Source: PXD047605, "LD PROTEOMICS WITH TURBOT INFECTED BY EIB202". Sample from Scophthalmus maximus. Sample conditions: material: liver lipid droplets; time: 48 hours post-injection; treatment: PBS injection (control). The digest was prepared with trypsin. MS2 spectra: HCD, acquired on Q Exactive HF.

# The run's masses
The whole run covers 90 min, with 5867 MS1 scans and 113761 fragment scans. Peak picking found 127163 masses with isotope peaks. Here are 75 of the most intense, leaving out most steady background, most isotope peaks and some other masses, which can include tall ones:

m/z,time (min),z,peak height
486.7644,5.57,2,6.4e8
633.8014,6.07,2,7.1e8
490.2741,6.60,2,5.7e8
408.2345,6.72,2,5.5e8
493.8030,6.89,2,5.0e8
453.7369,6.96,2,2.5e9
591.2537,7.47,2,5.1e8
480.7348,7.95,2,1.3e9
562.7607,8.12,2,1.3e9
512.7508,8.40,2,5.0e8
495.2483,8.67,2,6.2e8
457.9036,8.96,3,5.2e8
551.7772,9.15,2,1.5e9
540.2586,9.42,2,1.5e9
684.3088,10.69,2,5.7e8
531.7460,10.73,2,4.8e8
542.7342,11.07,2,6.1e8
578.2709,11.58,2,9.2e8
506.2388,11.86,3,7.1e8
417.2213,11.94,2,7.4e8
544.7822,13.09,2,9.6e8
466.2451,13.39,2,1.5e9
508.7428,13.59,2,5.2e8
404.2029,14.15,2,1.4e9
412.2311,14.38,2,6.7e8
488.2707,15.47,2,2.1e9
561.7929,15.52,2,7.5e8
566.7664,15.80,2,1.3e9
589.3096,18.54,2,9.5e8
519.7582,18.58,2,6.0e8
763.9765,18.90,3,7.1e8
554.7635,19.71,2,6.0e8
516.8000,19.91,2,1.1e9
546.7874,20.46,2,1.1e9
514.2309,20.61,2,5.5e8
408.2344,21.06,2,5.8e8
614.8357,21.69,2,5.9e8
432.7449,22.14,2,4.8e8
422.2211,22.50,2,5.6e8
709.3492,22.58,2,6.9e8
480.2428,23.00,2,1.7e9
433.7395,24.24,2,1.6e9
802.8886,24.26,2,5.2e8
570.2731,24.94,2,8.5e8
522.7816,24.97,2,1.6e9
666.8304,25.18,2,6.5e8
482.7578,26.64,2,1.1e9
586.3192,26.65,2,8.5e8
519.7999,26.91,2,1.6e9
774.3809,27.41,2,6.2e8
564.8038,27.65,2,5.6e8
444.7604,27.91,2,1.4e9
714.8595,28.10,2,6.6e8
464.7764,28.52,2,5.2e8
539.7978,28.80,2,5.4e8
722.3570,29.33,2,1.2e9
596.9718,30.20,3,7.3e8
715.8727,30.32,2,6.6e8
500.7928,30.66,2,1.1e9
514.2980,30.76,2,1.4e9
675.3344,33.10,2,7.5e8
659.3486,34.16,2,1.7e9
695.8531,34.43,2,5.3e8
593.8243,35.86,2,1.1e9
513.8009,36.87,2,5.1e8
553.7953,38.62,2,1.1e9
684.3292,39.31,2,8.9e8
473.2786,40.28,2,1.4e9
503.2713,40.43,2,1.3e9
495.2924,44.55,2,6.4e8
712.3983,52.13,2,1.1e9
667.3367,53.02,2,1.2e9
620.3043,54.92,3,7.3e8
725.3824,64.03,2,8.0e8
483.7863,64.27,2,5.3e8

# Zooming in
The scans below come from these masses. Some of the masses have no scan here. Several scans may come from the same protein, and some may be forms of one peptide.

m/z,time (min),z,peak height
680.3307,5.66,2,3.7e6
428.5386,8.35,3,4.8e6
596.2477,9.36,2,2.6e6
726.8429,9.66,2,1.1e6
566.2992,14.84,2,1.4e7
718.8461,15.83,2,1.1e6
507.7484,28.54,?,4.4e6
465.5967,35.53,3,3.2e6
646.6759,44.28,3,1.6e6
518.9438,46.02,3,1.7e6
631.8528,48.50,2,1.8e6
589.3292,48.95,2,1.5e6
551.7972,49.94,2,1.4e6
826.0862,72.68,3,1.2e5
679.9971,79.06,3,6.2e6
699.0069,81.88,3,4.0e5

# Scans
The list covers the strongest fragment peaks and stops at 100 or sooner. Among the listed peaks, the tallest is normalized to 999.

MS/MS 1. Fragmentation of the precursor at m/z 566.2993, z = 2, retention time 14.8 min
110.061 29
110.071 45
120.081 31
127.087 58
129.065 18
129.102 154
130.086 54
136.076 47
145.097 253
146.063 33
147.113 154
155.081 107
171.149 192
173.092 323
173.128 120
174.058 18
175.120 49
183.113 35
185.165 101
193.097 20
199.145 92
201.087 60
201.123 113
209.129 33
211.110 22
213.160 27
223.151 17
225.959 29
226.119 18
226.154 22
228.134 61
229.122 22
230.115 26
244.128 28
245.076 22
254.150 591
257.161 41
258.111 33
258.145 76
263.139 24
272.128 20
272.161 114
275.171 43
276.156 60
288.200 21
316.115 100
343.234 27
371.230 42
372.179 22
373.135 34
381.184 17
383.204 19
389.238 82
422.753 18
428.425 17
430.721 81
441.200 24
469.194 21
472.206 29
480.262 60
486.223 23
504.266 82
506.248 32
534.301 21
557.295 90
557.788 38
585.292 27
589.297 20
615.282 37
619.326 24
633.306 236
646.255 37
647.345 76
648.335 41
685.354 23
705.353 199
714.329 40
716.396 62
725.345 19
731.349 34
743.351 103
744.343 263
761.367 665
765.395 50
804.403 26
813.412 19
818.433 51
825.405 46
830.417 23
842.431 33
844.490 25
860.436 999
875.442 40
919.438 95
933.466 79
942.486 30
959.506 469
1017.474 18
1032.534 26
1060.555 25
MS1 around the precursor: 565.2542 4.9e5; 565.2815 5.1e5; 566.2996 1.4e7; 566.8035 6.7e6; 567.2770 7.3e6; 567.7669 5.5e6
Assignments: 129.102 [y1-H2O] | 130.086 [y1-NH3] | 145.097 [a2] | 147.113 [y1] | 155.081 [b2-H2O] | 171.149 [int. VV-CO] | 173.092 [b2] | 173.128 [int. TV-CO] | 183.113 [int. TV-H2O] | 199.145 [int. VV] | 201.123 [int. TV] | 228.134 [int. VQ] | 230.115 [int. QE-CO] | 245.076 [int. ED] | 254.150 [b3-H2O] | 258.111 [int. QE] | 258.145 [y2-H2O] | 272.161 [b3] | 276.156 [y2] | 343.234 [a4] | 371.230 [b4] | 372.179 [y6-H2O^2+] | 373.135 [int. QED] | 381.184 [y6^2+] | 389.238 [y3] | 430.721 [y7^2+] | 472.206 [int. VQED] | 480.262 [y8^2+] | 504.266 [y4] | 557.295 [parent-H2O^2+] | 557.788 [parent-NH3^2+] | 633.306 [y5] | 725.345 [b7-H2O] | 743.351 [b7] | 744.343 [y6-NH3] | 761.367 [y6] | 842.431 [y7-H2O] | 860.436 [y7] | 942.486 [y8-NH3] | 959.506 [y8] | 1060.555 [y9]
Peptide: ATVVQEDLEK (99%)
Further peaks fit a co-eluting peptide: AEDIGSDALSR [z=2] - 175.120 [y1] | 201.087 [b2] | 316.115 [b3] | 486.223 [b5] | 648.335 [y6] | 705.353 [y7] | 818.433 [y8] | 933.466 [y9]

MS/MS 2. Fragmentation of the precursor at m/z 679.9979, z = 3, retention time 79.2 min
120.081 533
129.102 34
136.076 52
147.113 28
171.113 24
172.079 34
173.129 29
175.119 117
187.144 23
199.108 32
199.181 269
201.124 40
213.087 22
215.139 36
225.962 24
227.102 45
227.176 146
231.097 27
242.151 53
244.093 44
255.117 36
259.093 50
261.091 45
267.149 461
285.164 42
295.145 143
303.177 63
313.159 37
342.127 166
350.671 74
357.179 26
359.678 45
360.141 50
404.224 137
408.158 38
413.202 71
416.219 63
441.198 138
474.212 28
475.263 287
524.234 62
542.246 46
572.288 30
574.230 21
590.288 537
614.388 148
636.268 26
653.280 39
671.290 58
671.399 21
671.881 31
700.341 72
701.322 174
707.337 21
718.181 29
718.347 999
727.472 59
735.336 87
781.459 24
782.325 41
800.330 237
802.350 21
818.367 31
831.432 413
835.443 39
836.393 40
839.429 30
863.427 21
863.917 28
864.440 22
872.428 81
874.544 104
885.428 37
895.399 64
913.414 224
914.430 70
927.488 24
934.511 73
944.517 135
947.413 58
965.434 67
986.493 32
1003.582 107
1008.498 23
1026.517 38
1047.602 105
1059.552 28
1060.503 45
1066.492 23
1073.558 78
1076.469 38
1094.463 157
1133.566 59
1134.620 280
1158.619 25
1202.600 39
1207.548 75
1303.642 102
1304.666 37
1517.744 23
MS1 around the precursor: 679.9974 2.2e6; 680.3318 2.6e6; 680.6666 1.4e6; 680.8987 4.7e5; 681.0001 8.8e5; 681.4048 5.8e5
Assignments: 120.081 [imm(F)] | 173.129 [int. VT-CO] | 175.119 [y1] | 199.108 [int. PE-CO] | 199.181 [int. LI-CO] | 201.124 [int. VT] | 213.087 [int. TE-H2O] | 227.102 [int. PE] | 227.176 [int. LI] | 231.097 [int. TE] | 242.151 [int. IQ] | 244.093 [int. QD] | 259.093 [int. EE] | 267.149 [a2] | 295.145 [b2] | 303.177 [y2] | 342.127 [int. PED] | 350.671 [y6-H2O^2+] | 357.179 [int. IQD] | 359.678 [y6^2+] | 360.141 [int. TEE] | 404.224 [y3] | 416.219 [y7^2+] | 441.198 [int. PEDV] | 475.263 [y4] | 542.246 [int. PEDVT] | 590.288 [y5] | 636.268 [b5] | 671.290 [int. PEDVTE] | 700.341 [y6-H2O] | 701.322 [y6-NH3] | 707.337 [a6] | 718.347 [y6] | 735.336 [b6] | 818.367 [b7-H2O] | 831.432 [y7] | 863.427 [y15-H2O^2+] | 863.917 [y15-NH3^2+] | 872.428 [y15^2+] | 927.488 [y8-NH3] | 944.517 [y8] | 947.413 [b8-H2O] | 965.434 [b8] | 1073.558 [y9] | 1076.469 [b9-H2O] | 1094.463 [b9] | 1202.600 [y10] | 1207.548 [b10] | 1303.642 [y11] | 1517.744 [y13]
Peptide: FFPEDVTEELIQDATQR (99%)

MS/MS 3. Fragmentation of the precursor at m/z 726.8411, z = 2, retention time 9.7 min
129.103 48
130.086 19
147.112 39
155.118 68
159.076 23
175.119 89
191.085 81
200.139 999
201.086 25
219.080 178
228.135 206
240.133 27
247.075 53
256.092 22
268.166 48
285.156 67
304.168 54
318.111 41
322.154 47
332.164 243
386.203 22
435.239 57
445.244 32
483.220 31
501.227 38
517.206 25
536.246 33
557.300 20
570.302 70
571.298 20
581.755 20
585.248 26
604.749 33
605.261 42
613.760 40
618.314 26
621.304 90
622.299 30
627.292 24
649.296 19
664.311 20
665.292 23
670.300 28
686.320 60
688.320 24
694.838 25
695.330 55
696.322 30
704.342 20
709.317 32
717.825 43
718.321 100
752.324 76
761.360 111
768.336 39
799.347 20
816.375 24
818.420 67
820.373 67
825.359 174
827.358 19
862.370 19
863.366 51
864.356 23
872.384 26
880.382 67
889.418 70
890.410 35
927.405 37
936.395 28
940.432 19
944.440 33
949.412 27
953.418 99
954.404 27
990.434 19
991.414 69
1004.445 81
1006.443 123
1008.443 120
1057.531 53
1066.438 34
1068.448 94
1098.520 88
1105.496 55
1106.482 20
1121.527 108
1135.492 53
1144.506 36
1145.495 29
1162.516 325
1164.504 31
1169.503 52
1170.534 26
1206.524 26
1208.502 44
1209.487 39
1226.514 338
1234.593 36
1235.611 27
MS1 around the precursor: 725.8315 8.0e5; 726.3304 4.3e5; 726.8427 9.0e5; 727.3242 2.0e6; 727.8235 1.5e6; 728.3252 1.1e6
Assignments: 129.103 [y1-H2O] | 130.086 [y1-NH3] | 147.112 [y1] | 191.085 [a2] | 219.080 [b2] | 268.166 [b3-CH4SO] | 304.168 [a3] | 332.164 [b3] | 445.244 [b4] | 536.246 [y4] | 665.292 [y5] | 718.321 [parent-NH3^2+] | 752.324 [y6] | 862.370 [y7-H2O] | 863.366 [y7-NH3] | 880.382 [y7] | 944.440 [y8-CH4SO] | 990.434 [y8-H2O] | 991.414 [y8-NH3] | 1008.443 [y8] | 1057.531 [y9-CH4SO] | 1121.527 [y9] | 1234.593 [y10]
Peptide: M[Oxidation]ALLQQSENQM[Oxidation]K (90%)
Further peaks fit a co-eluting peptide: MDAEGESDLENSR [z=2] - 175.119 [y1] | 247.075 [b2] | 318.111 [b3] | 1006.443 [y9] | 1135.492 [y10] | 1206.524 [y11]

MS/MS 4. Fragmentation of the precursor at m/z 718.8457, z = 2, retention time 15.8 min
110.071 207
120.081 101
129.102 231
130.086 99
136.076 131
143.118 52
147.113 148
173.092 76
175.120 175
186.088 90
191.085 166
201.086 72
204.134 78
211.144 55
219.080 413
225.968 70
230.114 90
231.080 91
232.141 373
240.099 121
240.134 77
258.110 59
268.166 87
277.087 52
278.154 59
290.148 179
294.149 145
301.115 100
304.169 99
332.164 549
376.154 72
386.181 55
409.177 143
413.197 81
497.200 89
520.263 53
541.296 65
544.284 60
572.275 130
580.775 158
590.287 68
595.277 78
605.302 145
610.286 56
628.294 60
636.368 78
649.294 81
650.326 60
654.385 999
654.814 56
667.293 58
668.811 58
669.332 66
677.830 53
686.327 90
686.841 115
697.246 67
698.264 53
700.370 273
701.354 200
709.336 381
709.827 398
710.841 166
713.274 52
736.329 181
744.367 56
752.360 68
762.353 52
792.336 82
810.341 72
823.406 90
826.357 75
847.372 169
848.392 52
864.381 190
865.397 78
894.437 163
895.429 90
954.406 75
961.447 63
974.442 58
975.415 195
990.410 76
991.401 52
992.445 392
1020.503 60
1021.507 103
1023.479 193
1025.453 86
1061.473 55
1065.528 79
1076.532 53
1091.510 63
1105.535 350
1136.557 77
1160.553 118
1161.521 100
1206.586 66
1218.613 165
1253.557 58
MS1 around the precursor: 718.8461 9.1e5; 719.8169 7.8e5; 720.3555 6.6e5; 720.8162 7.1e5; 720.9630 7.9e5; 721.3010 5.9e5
Against scan 3, the neutral mass is about 15.99 Da lighter. Recurring here: scan 3's b2, b3 and y1. Shifted by that mass: scan 3's y4 to 520.263, y5 to 649.294, y6 to 736.329, y7 to 864.381, y8 to 992.445.
Assignments: 129.102 [y1-H2O] | 130.086 [y1-NH3] | 147.113 [y1] | 191.085 [a2] | 219.080 [b2] | 268.166 [b3-CH4SO] | 278.154 [y2] | 304.169 [a3] | 332.164 [b3] | 520.263 [y4] | 649.294 [y5] | 701.354 [b6] | 736.329 [y6] | 847.372 [y7-NH3] | 864.381 [y7] | 974.442 [y8-H2O] | 975.415 [y8-NH3] | 992.445 [y8] | 1105.535 [y9] | 1218.613 [y10]
Peptide: M[Oxidation]ALLQQSENQMK (99%)

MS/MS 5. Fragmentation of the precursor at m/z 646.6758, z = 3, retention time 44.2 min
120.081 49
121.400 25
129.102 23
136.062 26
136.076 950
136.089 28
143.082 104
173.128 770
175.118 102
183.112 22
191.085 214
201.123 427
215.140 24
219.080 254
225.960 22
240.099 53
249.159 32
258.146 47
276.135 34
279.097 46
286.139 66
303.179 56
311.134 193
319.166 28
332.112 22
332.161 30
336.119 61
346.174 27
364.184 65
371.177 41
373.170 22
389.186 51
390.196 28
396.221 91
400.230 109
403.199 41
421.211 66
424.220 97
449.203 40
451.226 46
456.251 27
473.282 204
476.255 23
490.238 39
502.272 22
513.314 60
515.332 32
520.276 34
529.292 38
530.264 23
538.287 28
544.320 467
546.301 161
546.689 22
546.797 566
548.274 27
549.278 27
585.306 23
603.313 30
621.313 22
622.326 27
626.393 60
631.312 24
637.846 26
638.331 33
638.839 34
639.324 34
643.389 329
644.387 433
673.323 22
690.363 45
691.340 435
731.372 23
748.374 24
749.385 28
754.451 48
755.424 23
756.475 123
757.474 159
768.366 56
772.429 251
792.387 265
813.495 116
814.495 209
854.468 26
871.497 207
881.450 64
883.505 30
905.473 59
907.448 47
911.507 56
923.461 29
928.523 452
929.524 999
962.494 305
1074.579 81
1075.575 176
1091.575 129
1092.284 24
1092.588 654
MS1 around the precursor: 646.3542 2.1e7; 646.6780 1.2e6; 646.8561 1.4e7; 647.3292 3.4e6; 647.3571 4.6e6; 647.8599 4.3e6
Assignments: 136.076 [imm(Y)] | 175.118 [y1] | 303.179 [y2] | 400.230 [y3] | 451.226 [b4] | 513.314 [y4] | 520.276 [y9-H2O^2+] | 529.292 [y9^2+] | 530.264 [b5-H2O] | 548.274 [b5] | 626.393 [y5] | 754.451 [y6] | 768.366 [b7] | 881.450 [b8] | 883.505 [y7]
Peptide: EAHIPGYLSSEQLLPQR (90%)

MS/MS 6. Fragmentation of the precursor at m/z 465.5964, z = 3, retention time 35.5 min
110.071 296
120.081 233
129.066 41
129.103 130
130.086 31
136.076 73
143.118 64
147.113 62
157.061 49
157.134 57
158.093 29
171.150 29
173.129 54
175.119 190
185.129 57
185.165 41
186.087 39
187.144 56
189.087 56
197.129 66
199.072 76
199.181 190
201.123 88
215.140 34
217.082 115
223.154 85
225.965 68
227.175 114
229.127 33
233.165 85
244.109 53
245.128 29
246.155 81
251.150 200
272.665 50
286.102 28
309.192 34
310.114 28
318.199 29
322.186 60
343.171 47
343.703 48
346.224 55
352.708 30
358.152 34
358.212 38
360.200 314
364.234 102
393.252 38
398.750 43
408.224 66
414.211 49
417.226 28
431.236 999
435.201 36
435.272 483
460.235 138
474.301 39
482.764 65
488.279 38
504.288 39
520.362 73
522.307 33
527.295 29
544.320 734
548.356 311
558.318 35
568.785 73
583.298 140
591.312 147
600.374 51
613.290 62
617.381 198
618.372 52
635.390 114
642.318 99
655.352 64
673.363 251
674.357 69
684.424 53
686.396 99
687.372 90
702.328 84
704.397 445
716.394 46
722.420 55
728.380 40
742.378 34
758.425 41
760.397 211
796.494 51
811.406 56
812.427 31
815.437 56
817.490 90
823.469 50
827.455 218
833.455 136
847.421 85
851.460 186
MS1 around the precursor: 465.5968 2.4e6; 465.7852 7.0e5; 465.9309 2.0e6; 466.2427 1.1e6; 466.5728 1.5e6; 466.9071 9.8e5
Assignments: 110.071 [imm(H)] | 157.134 [int. LA-CO] | 158.093 [y1-NH3] | 173.129 [int. LS-CO] | 175.119 [y1] | 185.129 [int. LA] | 186.087 [int. AN] | 189.087 [int. SE-CO] | 199.072 [int. SE-H2O] | 199.181 [int. LL-CO] | 201.123 [int. LS] | 217.082 [int. SE] | 223.154 [a2] | 227.175 [int. LL] | 229.127 [y2-NH3] | 246.155 [y2] | 251.150 [b2] | 272.665 [y5^2+] | 309.192 [b6-H2O^2+] | 318.199 [b6^2+] | 343.171 [y3-NH3] | 346.224 [b3-H2O] | 352.708 [b7-H2O^2+] | 360.200 [y3] | 364.234 [b3] | 414.211 [y4-NH3] | 417.226 [b8-H2O^2+] | 431.236 [y4] | 435.272 [b4] | 520.362 [a5] | 527.295 [y5-NH3] | 544.320 [y5] | 548.356 [b5] | 617.381 [b6-H2O] | 635.390 [b6] | 655.352 [y6-H2O] | 673.363 [y6] | 722.420 [b7] | 742.378 [y7-H2O] | 760.397 [y7] | 823.469 [a8] | 833.455 [b8-H2O] | 847.421 [y8] | 851.460 [b8]
Peptide: HLLALSSELANAR (99%)

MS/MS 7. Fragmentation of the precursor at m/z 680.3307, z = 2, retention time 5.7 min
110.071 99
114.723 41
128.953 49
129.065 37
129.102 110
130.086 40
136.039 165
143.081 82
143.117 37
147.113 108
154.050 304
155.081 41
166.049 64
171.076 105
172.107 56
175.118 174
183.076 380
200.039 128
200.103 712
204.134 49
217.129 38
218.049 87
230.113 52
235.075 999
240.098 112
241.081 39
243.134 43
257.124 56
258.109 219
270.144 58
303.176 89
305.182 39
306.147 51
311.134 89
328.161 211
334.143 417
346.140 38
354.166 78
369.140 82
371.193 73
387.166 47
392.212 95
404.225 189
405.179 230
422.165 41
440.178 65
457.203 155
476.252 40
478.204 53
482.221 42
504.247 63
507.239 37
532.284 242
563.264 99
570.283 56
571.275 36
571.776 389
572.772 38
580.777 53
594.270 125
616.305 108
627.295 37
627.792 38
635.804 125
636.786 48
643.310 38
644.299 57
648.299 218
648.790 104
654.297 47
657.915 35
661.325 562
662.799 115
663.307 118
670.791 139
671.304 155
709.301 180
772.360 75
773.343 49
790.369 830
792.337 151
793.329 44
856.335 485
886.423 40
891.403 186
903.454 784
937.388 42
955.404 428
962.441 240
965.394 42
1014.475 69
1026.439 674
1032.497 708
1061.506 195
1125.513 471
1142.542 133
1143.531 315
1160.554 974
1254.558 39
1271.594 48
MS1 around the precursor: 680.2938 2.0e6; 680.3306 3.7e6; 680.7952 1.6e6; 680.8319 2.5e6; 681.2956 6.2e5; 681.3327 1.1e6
Assignments: 172.107 [a2] | 175.118 [y1] | 183.076 [b2-NH3] | 200.103 [b2] | 230.113 [int. QT] | 240.098 [int. QE-H2O] | 243.134 [int. EL] | 257.124 [int. QQ] | 258.109 [int. QE] | 303.176 [y2] | 311.134 [b3-NH3] | 328.161 [b3] | 371.193 [int. QEL] | 404.225 [y3] | 440.178 [b4-NH3] | 457.203 [b4] | 532.284 [y4] | 570.283 [b5] | 571.776 [y9-H2O^2+] | 580.777 [y9^2+] | 635.804 [y10-H2O^2+] | 643.310 [y5-H2O] | 644.299 [y5-NH3] | 661.325 [y5] | 772.360 [y6-H2O] | 773.343 [y6-NH3] | 790.369 [y6] | 886.423 [y7-NH3] | 903.454 [y7] | 1032.497 [y8] | 1142.542 [y9-H2O] | 1143.531 [y9-NH3] | 1160.554 [y9] | 1271.594 [y10-NH3]
Peptide: AQQELEEQTQR (99%)
Further peaks fit a co-eluting peptide: SM[Oxidation]VAVM[Oxidation]DSDSTGK [z=2] - 147.113 [y1] | 204.134 [y2] | 235.075 [b2] | 305.182 [y3] | 334.143 [b3] | 392.212 [y4] | 405.179 [b4] | 504.247 [b5] | 507.239 [y5] | 594.270 [y6] | 709.301 [y7] | 856.335 [y8] | 955.404 [y9] | 1026.439 [y10] | 1125.513 [y11]

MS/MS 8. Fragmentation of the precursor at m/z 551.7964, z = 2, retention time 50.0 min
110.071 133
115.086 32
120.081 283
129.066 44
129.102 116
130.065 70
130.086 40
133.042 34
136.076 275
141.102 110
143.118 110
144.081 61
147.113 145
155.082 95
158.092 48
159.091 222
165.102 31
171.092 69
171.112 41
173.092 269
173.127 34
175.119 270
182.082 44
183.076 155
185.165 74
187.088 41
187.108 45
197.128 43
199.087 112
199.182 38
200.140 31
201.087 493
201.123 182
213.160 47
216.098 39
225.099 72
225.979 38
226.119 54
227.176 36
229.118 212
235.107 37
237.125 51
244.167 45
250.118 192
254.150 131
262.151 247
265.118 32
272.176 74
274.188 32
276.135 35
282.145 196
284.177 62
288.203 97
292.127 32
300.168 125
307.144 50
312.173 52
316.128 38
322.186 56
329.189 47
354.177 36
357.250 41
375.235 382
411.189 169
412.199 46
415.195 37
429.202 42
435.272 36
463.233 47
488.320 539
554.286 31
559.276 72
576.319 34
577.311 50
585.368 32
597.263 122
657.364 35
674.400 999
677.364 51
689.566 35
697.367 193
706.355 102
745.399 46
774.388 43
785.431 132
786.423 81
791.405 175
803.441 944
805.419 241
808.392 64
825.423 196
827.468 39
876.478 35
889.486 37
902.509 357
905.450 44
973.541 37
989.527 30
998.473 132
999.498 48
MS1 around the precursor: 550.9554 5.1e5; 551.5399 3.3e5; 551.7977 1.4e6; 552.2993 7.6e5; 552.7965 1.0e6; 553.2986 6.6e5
Assignments: 143.118 [int. AV-CO] | 158.092 [y1-NH3] | 159.091 [imm(W)] | 171.112 [int. AV] | 173.092 [a2] | 173.127 [int. LS-CO] | 175.119 [y1] | 183.076 [b2-H2O] | 199.182 [int. LL-CO] | 201.087 [b2] | 201.123 [int. LS] | 227.176 [int. LL] | 229.118 [int. VE] | 262.151 [y2] | 282.145 [b3-H2O] | 316.128 [int. EW] | 329.189 [y5-NH3^2+] | 375.235 [y3] | 411.189 [b4-H2O] | 415.195 [int. VEW] | 429.202 [b4] | 488.320 [y4] | 597.263 [b5-H2O] | 674.400 [y5] | 785.431 [y6-H2O] | 786.423 [y6-NH3] | 803.441 [y6] | 902.509 [y7] | 973.541 [y8]
Peptide: EAVEWLLSR (99%)

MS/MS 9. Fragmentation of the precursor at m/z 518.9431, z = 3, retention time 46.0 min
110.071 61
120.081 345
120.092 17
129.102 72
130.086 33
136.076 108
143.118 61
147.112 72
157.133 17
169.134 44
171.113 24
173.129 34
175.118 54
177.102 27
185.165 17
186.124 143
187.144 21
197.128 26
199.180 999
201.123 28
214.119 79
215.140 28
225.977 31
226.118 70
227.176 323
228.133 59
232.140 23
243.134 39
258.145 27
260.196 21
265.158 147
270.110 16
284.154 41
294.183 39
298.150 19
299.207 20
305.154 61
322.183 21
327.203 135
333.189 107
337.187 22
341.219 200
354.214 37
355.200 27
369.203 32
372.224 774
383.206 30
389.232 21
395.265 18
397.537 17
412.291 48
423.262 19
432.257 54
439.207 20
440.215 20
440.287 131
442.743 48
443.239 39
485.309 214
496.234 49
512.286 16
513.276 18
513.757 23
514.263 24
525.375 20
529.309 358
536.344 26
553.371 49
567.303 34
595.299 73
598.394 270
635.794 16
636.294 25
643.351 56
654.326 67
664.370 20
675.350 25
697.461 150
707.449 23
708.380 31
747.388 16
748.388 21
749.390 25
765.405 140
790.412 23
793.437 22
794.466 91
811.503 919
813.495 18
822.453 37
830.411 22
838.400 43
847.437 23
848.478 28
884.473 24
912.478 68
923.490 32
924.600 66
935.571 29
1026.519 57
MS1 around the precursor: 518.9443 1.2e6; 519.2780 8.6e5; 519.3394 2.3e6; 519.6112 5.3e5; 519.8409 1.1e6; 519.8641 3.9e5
Assignments: 110.071 [imm(H)] | 120.081 [imm(F)] | 175.118 [y1] | 232.140 [y2] | 258.145 [int. VTG] | 265.158 [y5^2+] | 298.150 [b6^2+] | 322.183 [y6^2+] | 327.203 [int. GVLG] | 333.189 [y3] | 355.200 [int. PVTG] | 383.206 [b8^2+] | 432.257 [y4] | 439.207 [b4] | 496.234 [b5] | 512.286 [y5-NH3] | 513.276 [parent-NH3^3+] | 513.757 [b10^2+] | 514.263 [b10^2+ 13C] | 529.309 [y5] | 567.303 [a6] | 595.299 [b6] | 643.351 [y6] | 708.380 [b7] | 747.388 [b8-H2O] | 765.405 [b8] | 790.412 [y7] | 830.411 [y8-NH3] | 847.437 [y8] | 884.473 [a9] | 912.478 [b9] | 1026.519 [b10]
Peptide: PGFHGVLGFNPVTGR (99%)

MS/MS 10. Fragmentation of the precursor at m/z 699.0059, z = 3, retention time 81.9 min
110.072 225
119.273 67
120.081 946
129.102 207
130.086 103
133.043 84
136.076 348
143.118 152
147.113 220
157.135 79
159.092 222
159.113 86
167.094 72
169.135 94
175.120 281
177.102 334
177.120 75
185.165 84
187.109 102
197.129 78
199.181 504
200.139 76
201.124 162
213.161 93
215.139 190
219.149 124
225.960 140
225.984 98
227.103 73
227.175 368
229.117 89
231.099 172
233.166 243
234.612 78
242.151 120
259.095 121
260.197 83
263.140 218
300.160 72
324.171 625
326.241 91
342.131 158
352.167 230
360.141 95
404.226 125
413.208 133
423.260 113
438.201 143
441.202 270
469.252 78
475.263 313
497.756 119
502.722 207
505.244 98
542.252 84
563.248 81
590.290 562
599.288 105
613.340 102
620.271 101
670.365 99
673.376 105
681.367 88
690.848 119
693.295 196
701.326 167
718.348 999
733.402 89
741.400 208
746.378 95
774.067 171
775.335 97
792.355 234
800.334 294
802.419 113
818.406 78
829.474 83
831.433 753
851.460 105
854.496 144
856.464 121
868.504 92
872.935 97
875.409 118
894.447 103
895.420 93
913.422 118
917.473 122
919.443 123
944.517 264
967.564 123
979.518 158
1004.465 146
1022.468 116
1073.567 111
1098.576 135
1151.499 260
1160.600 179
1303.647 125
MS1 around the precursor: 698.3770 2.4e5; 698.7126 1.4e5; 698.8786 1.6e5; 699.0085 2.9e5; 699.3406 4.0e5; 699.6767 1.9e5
Against scan 2, the neutral mass is about 57.02 Da heavier. Shared peaks include scan 2's y3, y4, y5, y6, y7, y8, y9 and y11. Moved by the same mass: scan 2's b2 to 352.167, b5 to 693.295, b6 to 792.355, b9 to 1151.499.
Assignments: 120.081 [imm(F)] | 175.120 [y1] | 177.102 [a1] | 324.171 [a2] | 342.131 [int. PED] | 352.167 [b2] | 360.141 [int. TEE] | 404.226 [y3] | 441.202 [int. PEDV] | 475.263 [y4] | 590.290 [y5] | 693.295 [b5] | 701.326 [y6-NH3] | 718.348 [y6] | 792.355 [b6] | 831.433 [y7] | 944.517 [y8] | 1073.567 [y9] | 1151.499 [b9] | 1303.647 [y11]
Peptide: [Carbamidomethyl]-FFPEDVTEELIQDATQR (65%)

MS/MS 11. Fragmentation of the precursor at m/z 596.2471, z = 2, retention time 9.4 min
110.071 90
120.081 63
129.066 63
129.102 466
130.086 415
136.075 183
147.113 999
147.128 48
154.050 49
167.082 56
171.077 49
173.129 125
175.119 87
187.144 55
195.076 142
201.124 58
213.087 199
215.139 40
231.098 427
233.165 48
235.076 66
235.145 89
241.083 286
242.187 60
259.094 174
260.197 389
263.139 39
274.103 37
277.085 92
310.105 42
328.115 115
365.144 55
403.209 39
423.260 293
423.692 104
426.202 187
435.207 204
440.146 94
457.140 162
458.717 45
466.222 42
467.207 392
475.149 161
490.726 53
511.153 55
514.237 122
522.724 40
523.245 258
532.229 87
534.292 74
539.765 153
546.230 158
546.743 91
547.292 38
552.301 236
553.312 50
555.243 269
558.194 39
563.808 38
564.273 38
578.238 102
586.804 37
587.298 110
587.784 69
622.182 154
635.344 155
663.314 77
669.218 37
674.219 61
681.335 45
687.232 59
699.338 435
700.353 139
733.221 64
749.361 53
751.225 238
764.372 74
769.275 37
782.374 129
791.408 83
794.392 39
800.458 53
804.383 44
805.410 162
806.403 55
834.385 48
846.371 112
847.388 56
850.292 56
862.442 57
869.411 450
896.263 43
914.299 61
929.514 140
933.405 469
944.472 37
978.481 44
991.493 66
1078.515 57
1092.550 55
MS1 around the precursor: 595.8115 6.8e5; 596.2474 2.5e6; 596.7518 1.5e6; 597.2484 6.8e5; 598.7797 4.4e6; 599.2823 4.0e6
Assignments: 129.102 [y1-H2O] | 130.086 [y1-NH3] | 136.075 [imm(Y)] | 147.113 [y1] | 231.098 [a2] | 235.076 [int. SM[Oxidation]] | 241.083 [b2-H2O] | 242.187 [y2-H2O] | 259.094 [b2] | 260.197 [y2] | 277.085 [int. M[Oxidation]E] | 328.115 [b3-H2O] | 423.260 [y3] | 423.692 [y6^2+] | 435.207 [y7-CH4SO^2+] | 440.146 [int. M[Oxidation]EY] | 467.207 [y7^2+] | 475.149 [b4-H2O] | 511.153 [int. ESM[Oxidation]M[Oxidation]] | 522.724 [y8-H2O^2+] | 534.292 [y4-H2O] | 552.301 [y4] | 622.182 [b5-H2O] | 635.344 [y5-CH4SO] | 681.335 [y5-H2O] | 699.338 [y5] | 751.225 [b6-H2O] | 782.374 [y6-CH4SO] | 846.371 [y6] | 869.411 [y7-CH4SO] | 914.299 [b7-H2O] | 933.405 [y7]
Peptide: EESM[Oxidation]M[Oxidation]EYLK (99%)

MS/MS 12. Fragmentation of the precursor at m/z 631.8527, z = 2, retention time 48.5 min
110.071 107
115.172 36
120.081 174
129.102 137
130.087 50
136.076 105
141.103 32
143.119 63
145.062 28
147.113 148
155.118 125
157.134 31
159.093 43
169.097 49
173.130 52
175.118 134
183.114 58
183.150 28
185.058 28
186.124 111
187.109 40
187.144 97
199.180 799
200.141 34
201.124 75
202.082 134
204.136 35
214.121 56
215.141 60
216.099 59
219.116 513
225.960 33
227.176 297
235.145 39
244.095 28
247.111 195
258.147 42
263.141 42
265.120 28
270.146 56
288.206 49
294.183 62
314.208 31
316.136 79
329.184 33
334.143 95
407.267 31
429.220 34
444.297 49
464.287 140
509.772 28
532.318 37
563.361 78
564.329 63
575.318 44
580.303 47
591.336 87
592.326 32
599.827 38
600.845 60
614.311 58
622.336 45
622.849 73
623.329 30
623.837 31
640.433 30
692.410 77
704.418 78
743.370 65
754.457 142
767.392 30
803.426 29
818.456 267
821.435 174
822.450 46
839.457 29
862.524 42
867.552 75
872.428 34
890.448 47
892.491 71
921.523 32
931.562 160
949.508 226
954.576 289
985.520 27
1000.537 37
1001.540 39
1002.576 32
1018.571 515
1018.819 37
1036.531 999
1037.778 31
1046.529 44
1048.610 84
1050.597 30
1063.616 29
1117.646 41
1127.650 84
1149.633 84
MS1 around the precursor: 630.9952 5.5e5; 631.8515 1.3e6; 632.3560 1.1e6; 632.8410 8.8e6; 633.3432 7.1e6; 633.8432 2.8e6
Assignments: 120.081 [imm(F)] | 129.102 [y1-H2O] | 130.087 [y1-NH3] | 147.113 [y1] | 199.180 [a2] | 216.099 [int. SGA] | 227.176 [b2] | 258.147 [int. LSG] | 294.183 [y2] | 314.208 [b3] | 329.184 [int. LSGA] | 407.267 [y3] | 464.287 [y4] | 509.772 [y10-H2O^2+] | 563.361 [y5] | 575.318 [y11^2+] | 622.849 [parent-H2O^2+] | 623.329 [parent-NH3^2+] | 692.410 [y6] | 803.426 [y7-H2O] | 821.435 [y7] | 892.491 [y8] | 949.508 [y9] | 1036.531 [y10] | 1149.633 [y11]
Peptide: LLSGAEEVGLFK (99%)
Further peaks fit a co-eluting peptide: M[Oxidation]VSINLM[Oxidation]GVIR [z=2] - 175.118 [y1] | 247.111 [b2] | 288.206 [y2] | 334.143 [b3] | 444.297 [y4] | 591.336 [y5] | 704.418 [y6] | 818.456 [y7] | 1018.571 [y9] | 1117.646 [y10]

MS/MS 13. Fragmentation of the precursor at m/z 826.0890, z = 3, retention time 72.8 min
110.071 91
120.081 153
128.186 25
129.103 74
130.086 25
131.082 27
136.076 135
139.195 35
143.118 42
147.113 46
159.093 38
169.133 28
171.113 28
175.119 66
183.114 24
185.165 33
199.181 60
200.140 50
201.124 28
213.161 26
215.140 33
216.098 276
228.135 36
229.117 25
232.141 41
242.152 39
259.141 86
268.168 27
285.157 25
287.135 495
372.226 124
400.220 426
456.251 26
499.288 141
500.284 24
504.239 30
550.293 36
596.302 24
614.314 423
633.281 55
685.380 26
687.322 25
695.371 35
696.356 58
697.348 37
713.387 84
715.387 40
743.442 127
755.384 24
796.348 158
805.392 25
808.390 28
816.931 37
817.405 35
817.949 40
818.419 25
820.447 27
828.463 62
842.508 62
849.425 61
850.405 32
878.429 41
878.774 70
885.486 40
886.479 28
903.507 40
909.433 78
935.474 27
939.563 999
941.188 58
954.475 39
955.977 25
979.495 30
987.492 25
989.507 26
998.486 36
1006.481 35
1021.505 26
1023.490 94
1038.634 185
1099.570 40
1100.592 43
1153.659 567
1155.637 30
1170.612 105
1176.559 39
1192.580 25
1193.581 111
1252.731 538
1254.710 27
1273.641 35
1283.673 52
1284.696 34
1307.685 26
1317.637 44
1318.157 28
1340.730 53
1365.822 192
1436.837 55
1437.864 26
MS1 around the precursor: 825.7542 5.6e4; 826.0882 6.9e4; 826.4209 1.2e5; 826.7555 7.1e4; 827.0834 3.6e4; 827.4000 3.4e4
Assignments: 129.103 [y1-H2O] | 130.086 [y1-NH3] | 136.076 [imm(Y)] | 147.113 [y1] | 159.093 [imm(W)] | 504.239 [y4] | 550.293 [b10^2+] | 633.281 [y5] | 715.387 [b6] | 796.348 [y6] | 828.463 [b7] | 885.486 [b8] | 909.433 [y7] | 1023.490 [y8] | 1099.570 [b10] | 1170.612 [b11] | 1176.559 [y10-NH3] | 1193.581 [y10] | 1340.730 [b13]
Peptide: KGTELWLGVDALGLNIYEQNDK (90%)

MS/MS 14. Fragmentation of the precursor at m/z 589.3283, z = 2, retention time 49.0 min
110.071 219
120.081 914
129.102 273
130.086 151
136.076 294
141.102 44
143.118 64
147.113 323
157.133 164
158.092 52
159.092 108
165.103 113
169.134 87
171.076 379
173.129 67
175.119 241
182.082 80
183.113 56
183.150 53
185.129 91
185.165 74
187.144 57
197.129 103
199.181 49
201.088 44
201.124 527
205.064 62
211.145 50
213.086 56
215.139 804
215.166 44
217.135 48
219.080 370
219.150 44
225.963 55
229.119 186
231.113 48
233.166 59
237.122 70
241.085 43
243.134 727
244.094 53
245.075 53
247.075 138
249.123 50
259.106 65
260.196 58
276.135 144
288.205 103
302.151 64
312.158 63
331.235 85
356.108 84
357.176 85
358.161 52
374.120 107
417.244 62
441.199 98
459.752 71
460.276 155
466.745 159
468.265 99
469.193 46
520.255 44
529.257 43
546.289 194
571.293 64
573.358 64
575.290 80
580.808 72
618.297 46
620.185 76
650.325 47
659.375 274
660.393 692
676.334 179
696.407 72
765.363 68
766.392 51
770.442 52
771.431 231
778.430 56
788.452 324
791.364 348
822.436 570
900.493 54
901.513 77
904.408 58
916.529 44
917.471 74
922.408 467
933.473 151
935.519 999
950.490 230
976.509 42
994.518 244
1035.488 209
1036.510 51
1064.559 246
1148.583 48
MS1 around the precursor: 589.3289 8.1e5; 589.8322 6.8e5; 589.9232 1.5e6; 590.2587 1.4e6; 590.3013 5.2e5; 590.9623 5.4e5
Assignments: 120.081 [imm(F)] | 129.102 [y1-H2O] | 130.086 [y1-NH3] | 147.113 [y1] | 215.139 [a2] | 243.134 [b2] | 260.196 [y2] | 331.235 [y3] | 459.752 [y8-NH3^2+] | 460.276 [y4] | 468.265 [y8^2+] | 573.358 [y5] | 580.808 [parent-NH3^2+] | 660.393 [y6] | 770.442 [y7-H2O] | 771.431 [y7-NH3] | 788.452 [y7] | 935.519 [y8] | 1064.559 [y9]
Peptide: LEFQSLEALK (99%)
Further peaks fit a co-eluting peptide: DLQYLEELR [z=2] - 175.119 [y1] | 229.119 [b2] | 288.205 [y2] | 357.176 [b3] | 417.244 [y3] | 546.289 [y4] | 659.375 [y5] | 822.436 [y6] | 950.490 [y7]

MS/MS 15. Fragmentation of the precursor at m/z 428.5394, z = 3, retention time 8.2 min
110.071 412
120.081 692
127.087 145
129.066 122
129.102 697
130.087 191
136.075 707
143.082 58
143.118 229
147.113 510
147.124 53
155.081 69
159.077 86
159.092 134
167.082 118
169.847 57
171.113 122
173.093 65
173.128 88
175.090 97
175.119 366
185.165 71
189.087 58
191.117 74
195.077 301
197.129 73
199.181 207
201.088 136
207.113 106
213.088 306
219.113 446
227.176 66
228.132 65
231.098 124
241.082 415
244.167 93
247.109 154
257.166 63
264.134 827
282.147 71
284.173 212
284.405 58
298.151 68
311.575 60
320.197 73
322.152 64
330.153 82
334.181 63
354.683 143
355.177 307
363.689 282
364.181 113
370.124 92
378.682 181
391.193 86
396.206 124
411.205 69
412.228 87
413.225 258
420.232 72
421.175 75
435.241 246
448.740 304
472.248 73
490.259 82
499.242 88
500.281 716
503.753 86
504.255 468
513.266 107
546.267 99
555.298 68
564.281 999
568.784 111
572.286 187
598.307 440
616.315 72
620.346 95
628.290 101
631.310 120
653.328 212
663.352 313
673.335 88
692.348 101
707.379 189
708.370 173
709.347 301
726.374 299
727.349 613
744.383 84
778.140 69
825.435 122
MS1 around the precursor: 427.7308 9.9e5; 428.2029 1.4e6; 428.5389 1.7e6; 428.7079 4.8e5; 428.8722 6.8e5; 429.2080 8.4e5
Assignments: 110.071 [imm(H)] | 129.102 [y1-H2O] | 130.087 [y1-NH3] | 147.113 [y1] | 159.092 [imm(W)] | 231.098 [a2] | 241.082 [b2-H2O] | 284.173 [y2] | 355.177 [y5-NH3^2+] | 363.689 [y5^2+] | 370.124 [b3-H2O] | 412.228 [y3] | 413.225 [y6^2+] | 448.740 [y7^2+] | 504.255 [y8-H2O^2+] | 513.266 [y8^2+] | 568.784 [y9-H2O^2+] | 598.307 [y4] | 709.347 [y5-NH3] | 726.374 [y5] | 825.435 [y6]
Peptide: EEEAVQWQHK (99%)

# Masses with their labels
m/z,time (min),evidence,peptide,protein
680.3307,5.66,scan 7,AQQELEEQTQR,Moesin (A0A2U9B8M6)
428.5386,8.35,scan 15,EEEAVQWQHK,Moesin (A0A2U9B8M6)
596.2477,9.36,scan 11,EESM[Oxidation]M[Oxidation]EYLK,Moesin (A0A2U9B8M6)
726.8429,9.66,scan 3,M[Oxidation]ALLQQSENQM[Oxidation]K,Moesin (A0A2U9B8M6)
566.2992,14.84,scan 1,ATVVQEDLEK,Moesin (A0A2U9B8M6)
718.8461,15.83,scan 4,M[Oxidation]ALLQQSENQMK,Moesin (A0A2U9B8M6)
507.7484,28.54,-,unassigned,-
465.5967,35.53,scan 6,HLLALSSELANAR,Moesin (A0A2U9B8M6)
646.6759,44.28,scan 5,EAHIPGYLSSEQLLPQR,Moesin (A0A2U9B8M6)
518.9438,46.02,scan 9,PGFHGVLGFNPVTGR,ANO10
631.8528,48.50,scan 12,LLSGAEEVGLFK,ANO10
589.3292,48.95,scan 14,LEFQSLEALK,ANO10
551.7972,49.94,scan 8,EAVEWLLSR,ANO10
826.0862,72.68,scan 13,KGTELWLGVDALGLNIYEQNDK,Moesin (A0A2U9B8M6)
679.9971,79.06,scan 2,FFPEDVTEELIQDATQR,Moesin (A0A2U9B8M6)
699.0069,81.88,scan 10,[Carbamidomethyl]-FFPEDVTEELIQDATQR (uncertain),"Moesin (A0A2U9B8M6), if the peptide is right"

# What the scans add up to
- Scans 1, 2, 3, 4, 5, 6, 7, 11, 13 and 15: 9 peptides of Moesin (SMAX5B_004157, A0A2U9B8M6). These scans cover residues 107-123, 163-179, 208-216, 235-256, 384-394, 424-435, 462-481 and 546-558 of its 602 residues. Scan 10 may belong here too.
- Scans 8, 9, 12 and 14: 4 peptides of Anoctamin (ANO10, A0A8D3AL00). These scans cover residues 25-33, 74-85, 281-295 and 624-633 of its 675 residues.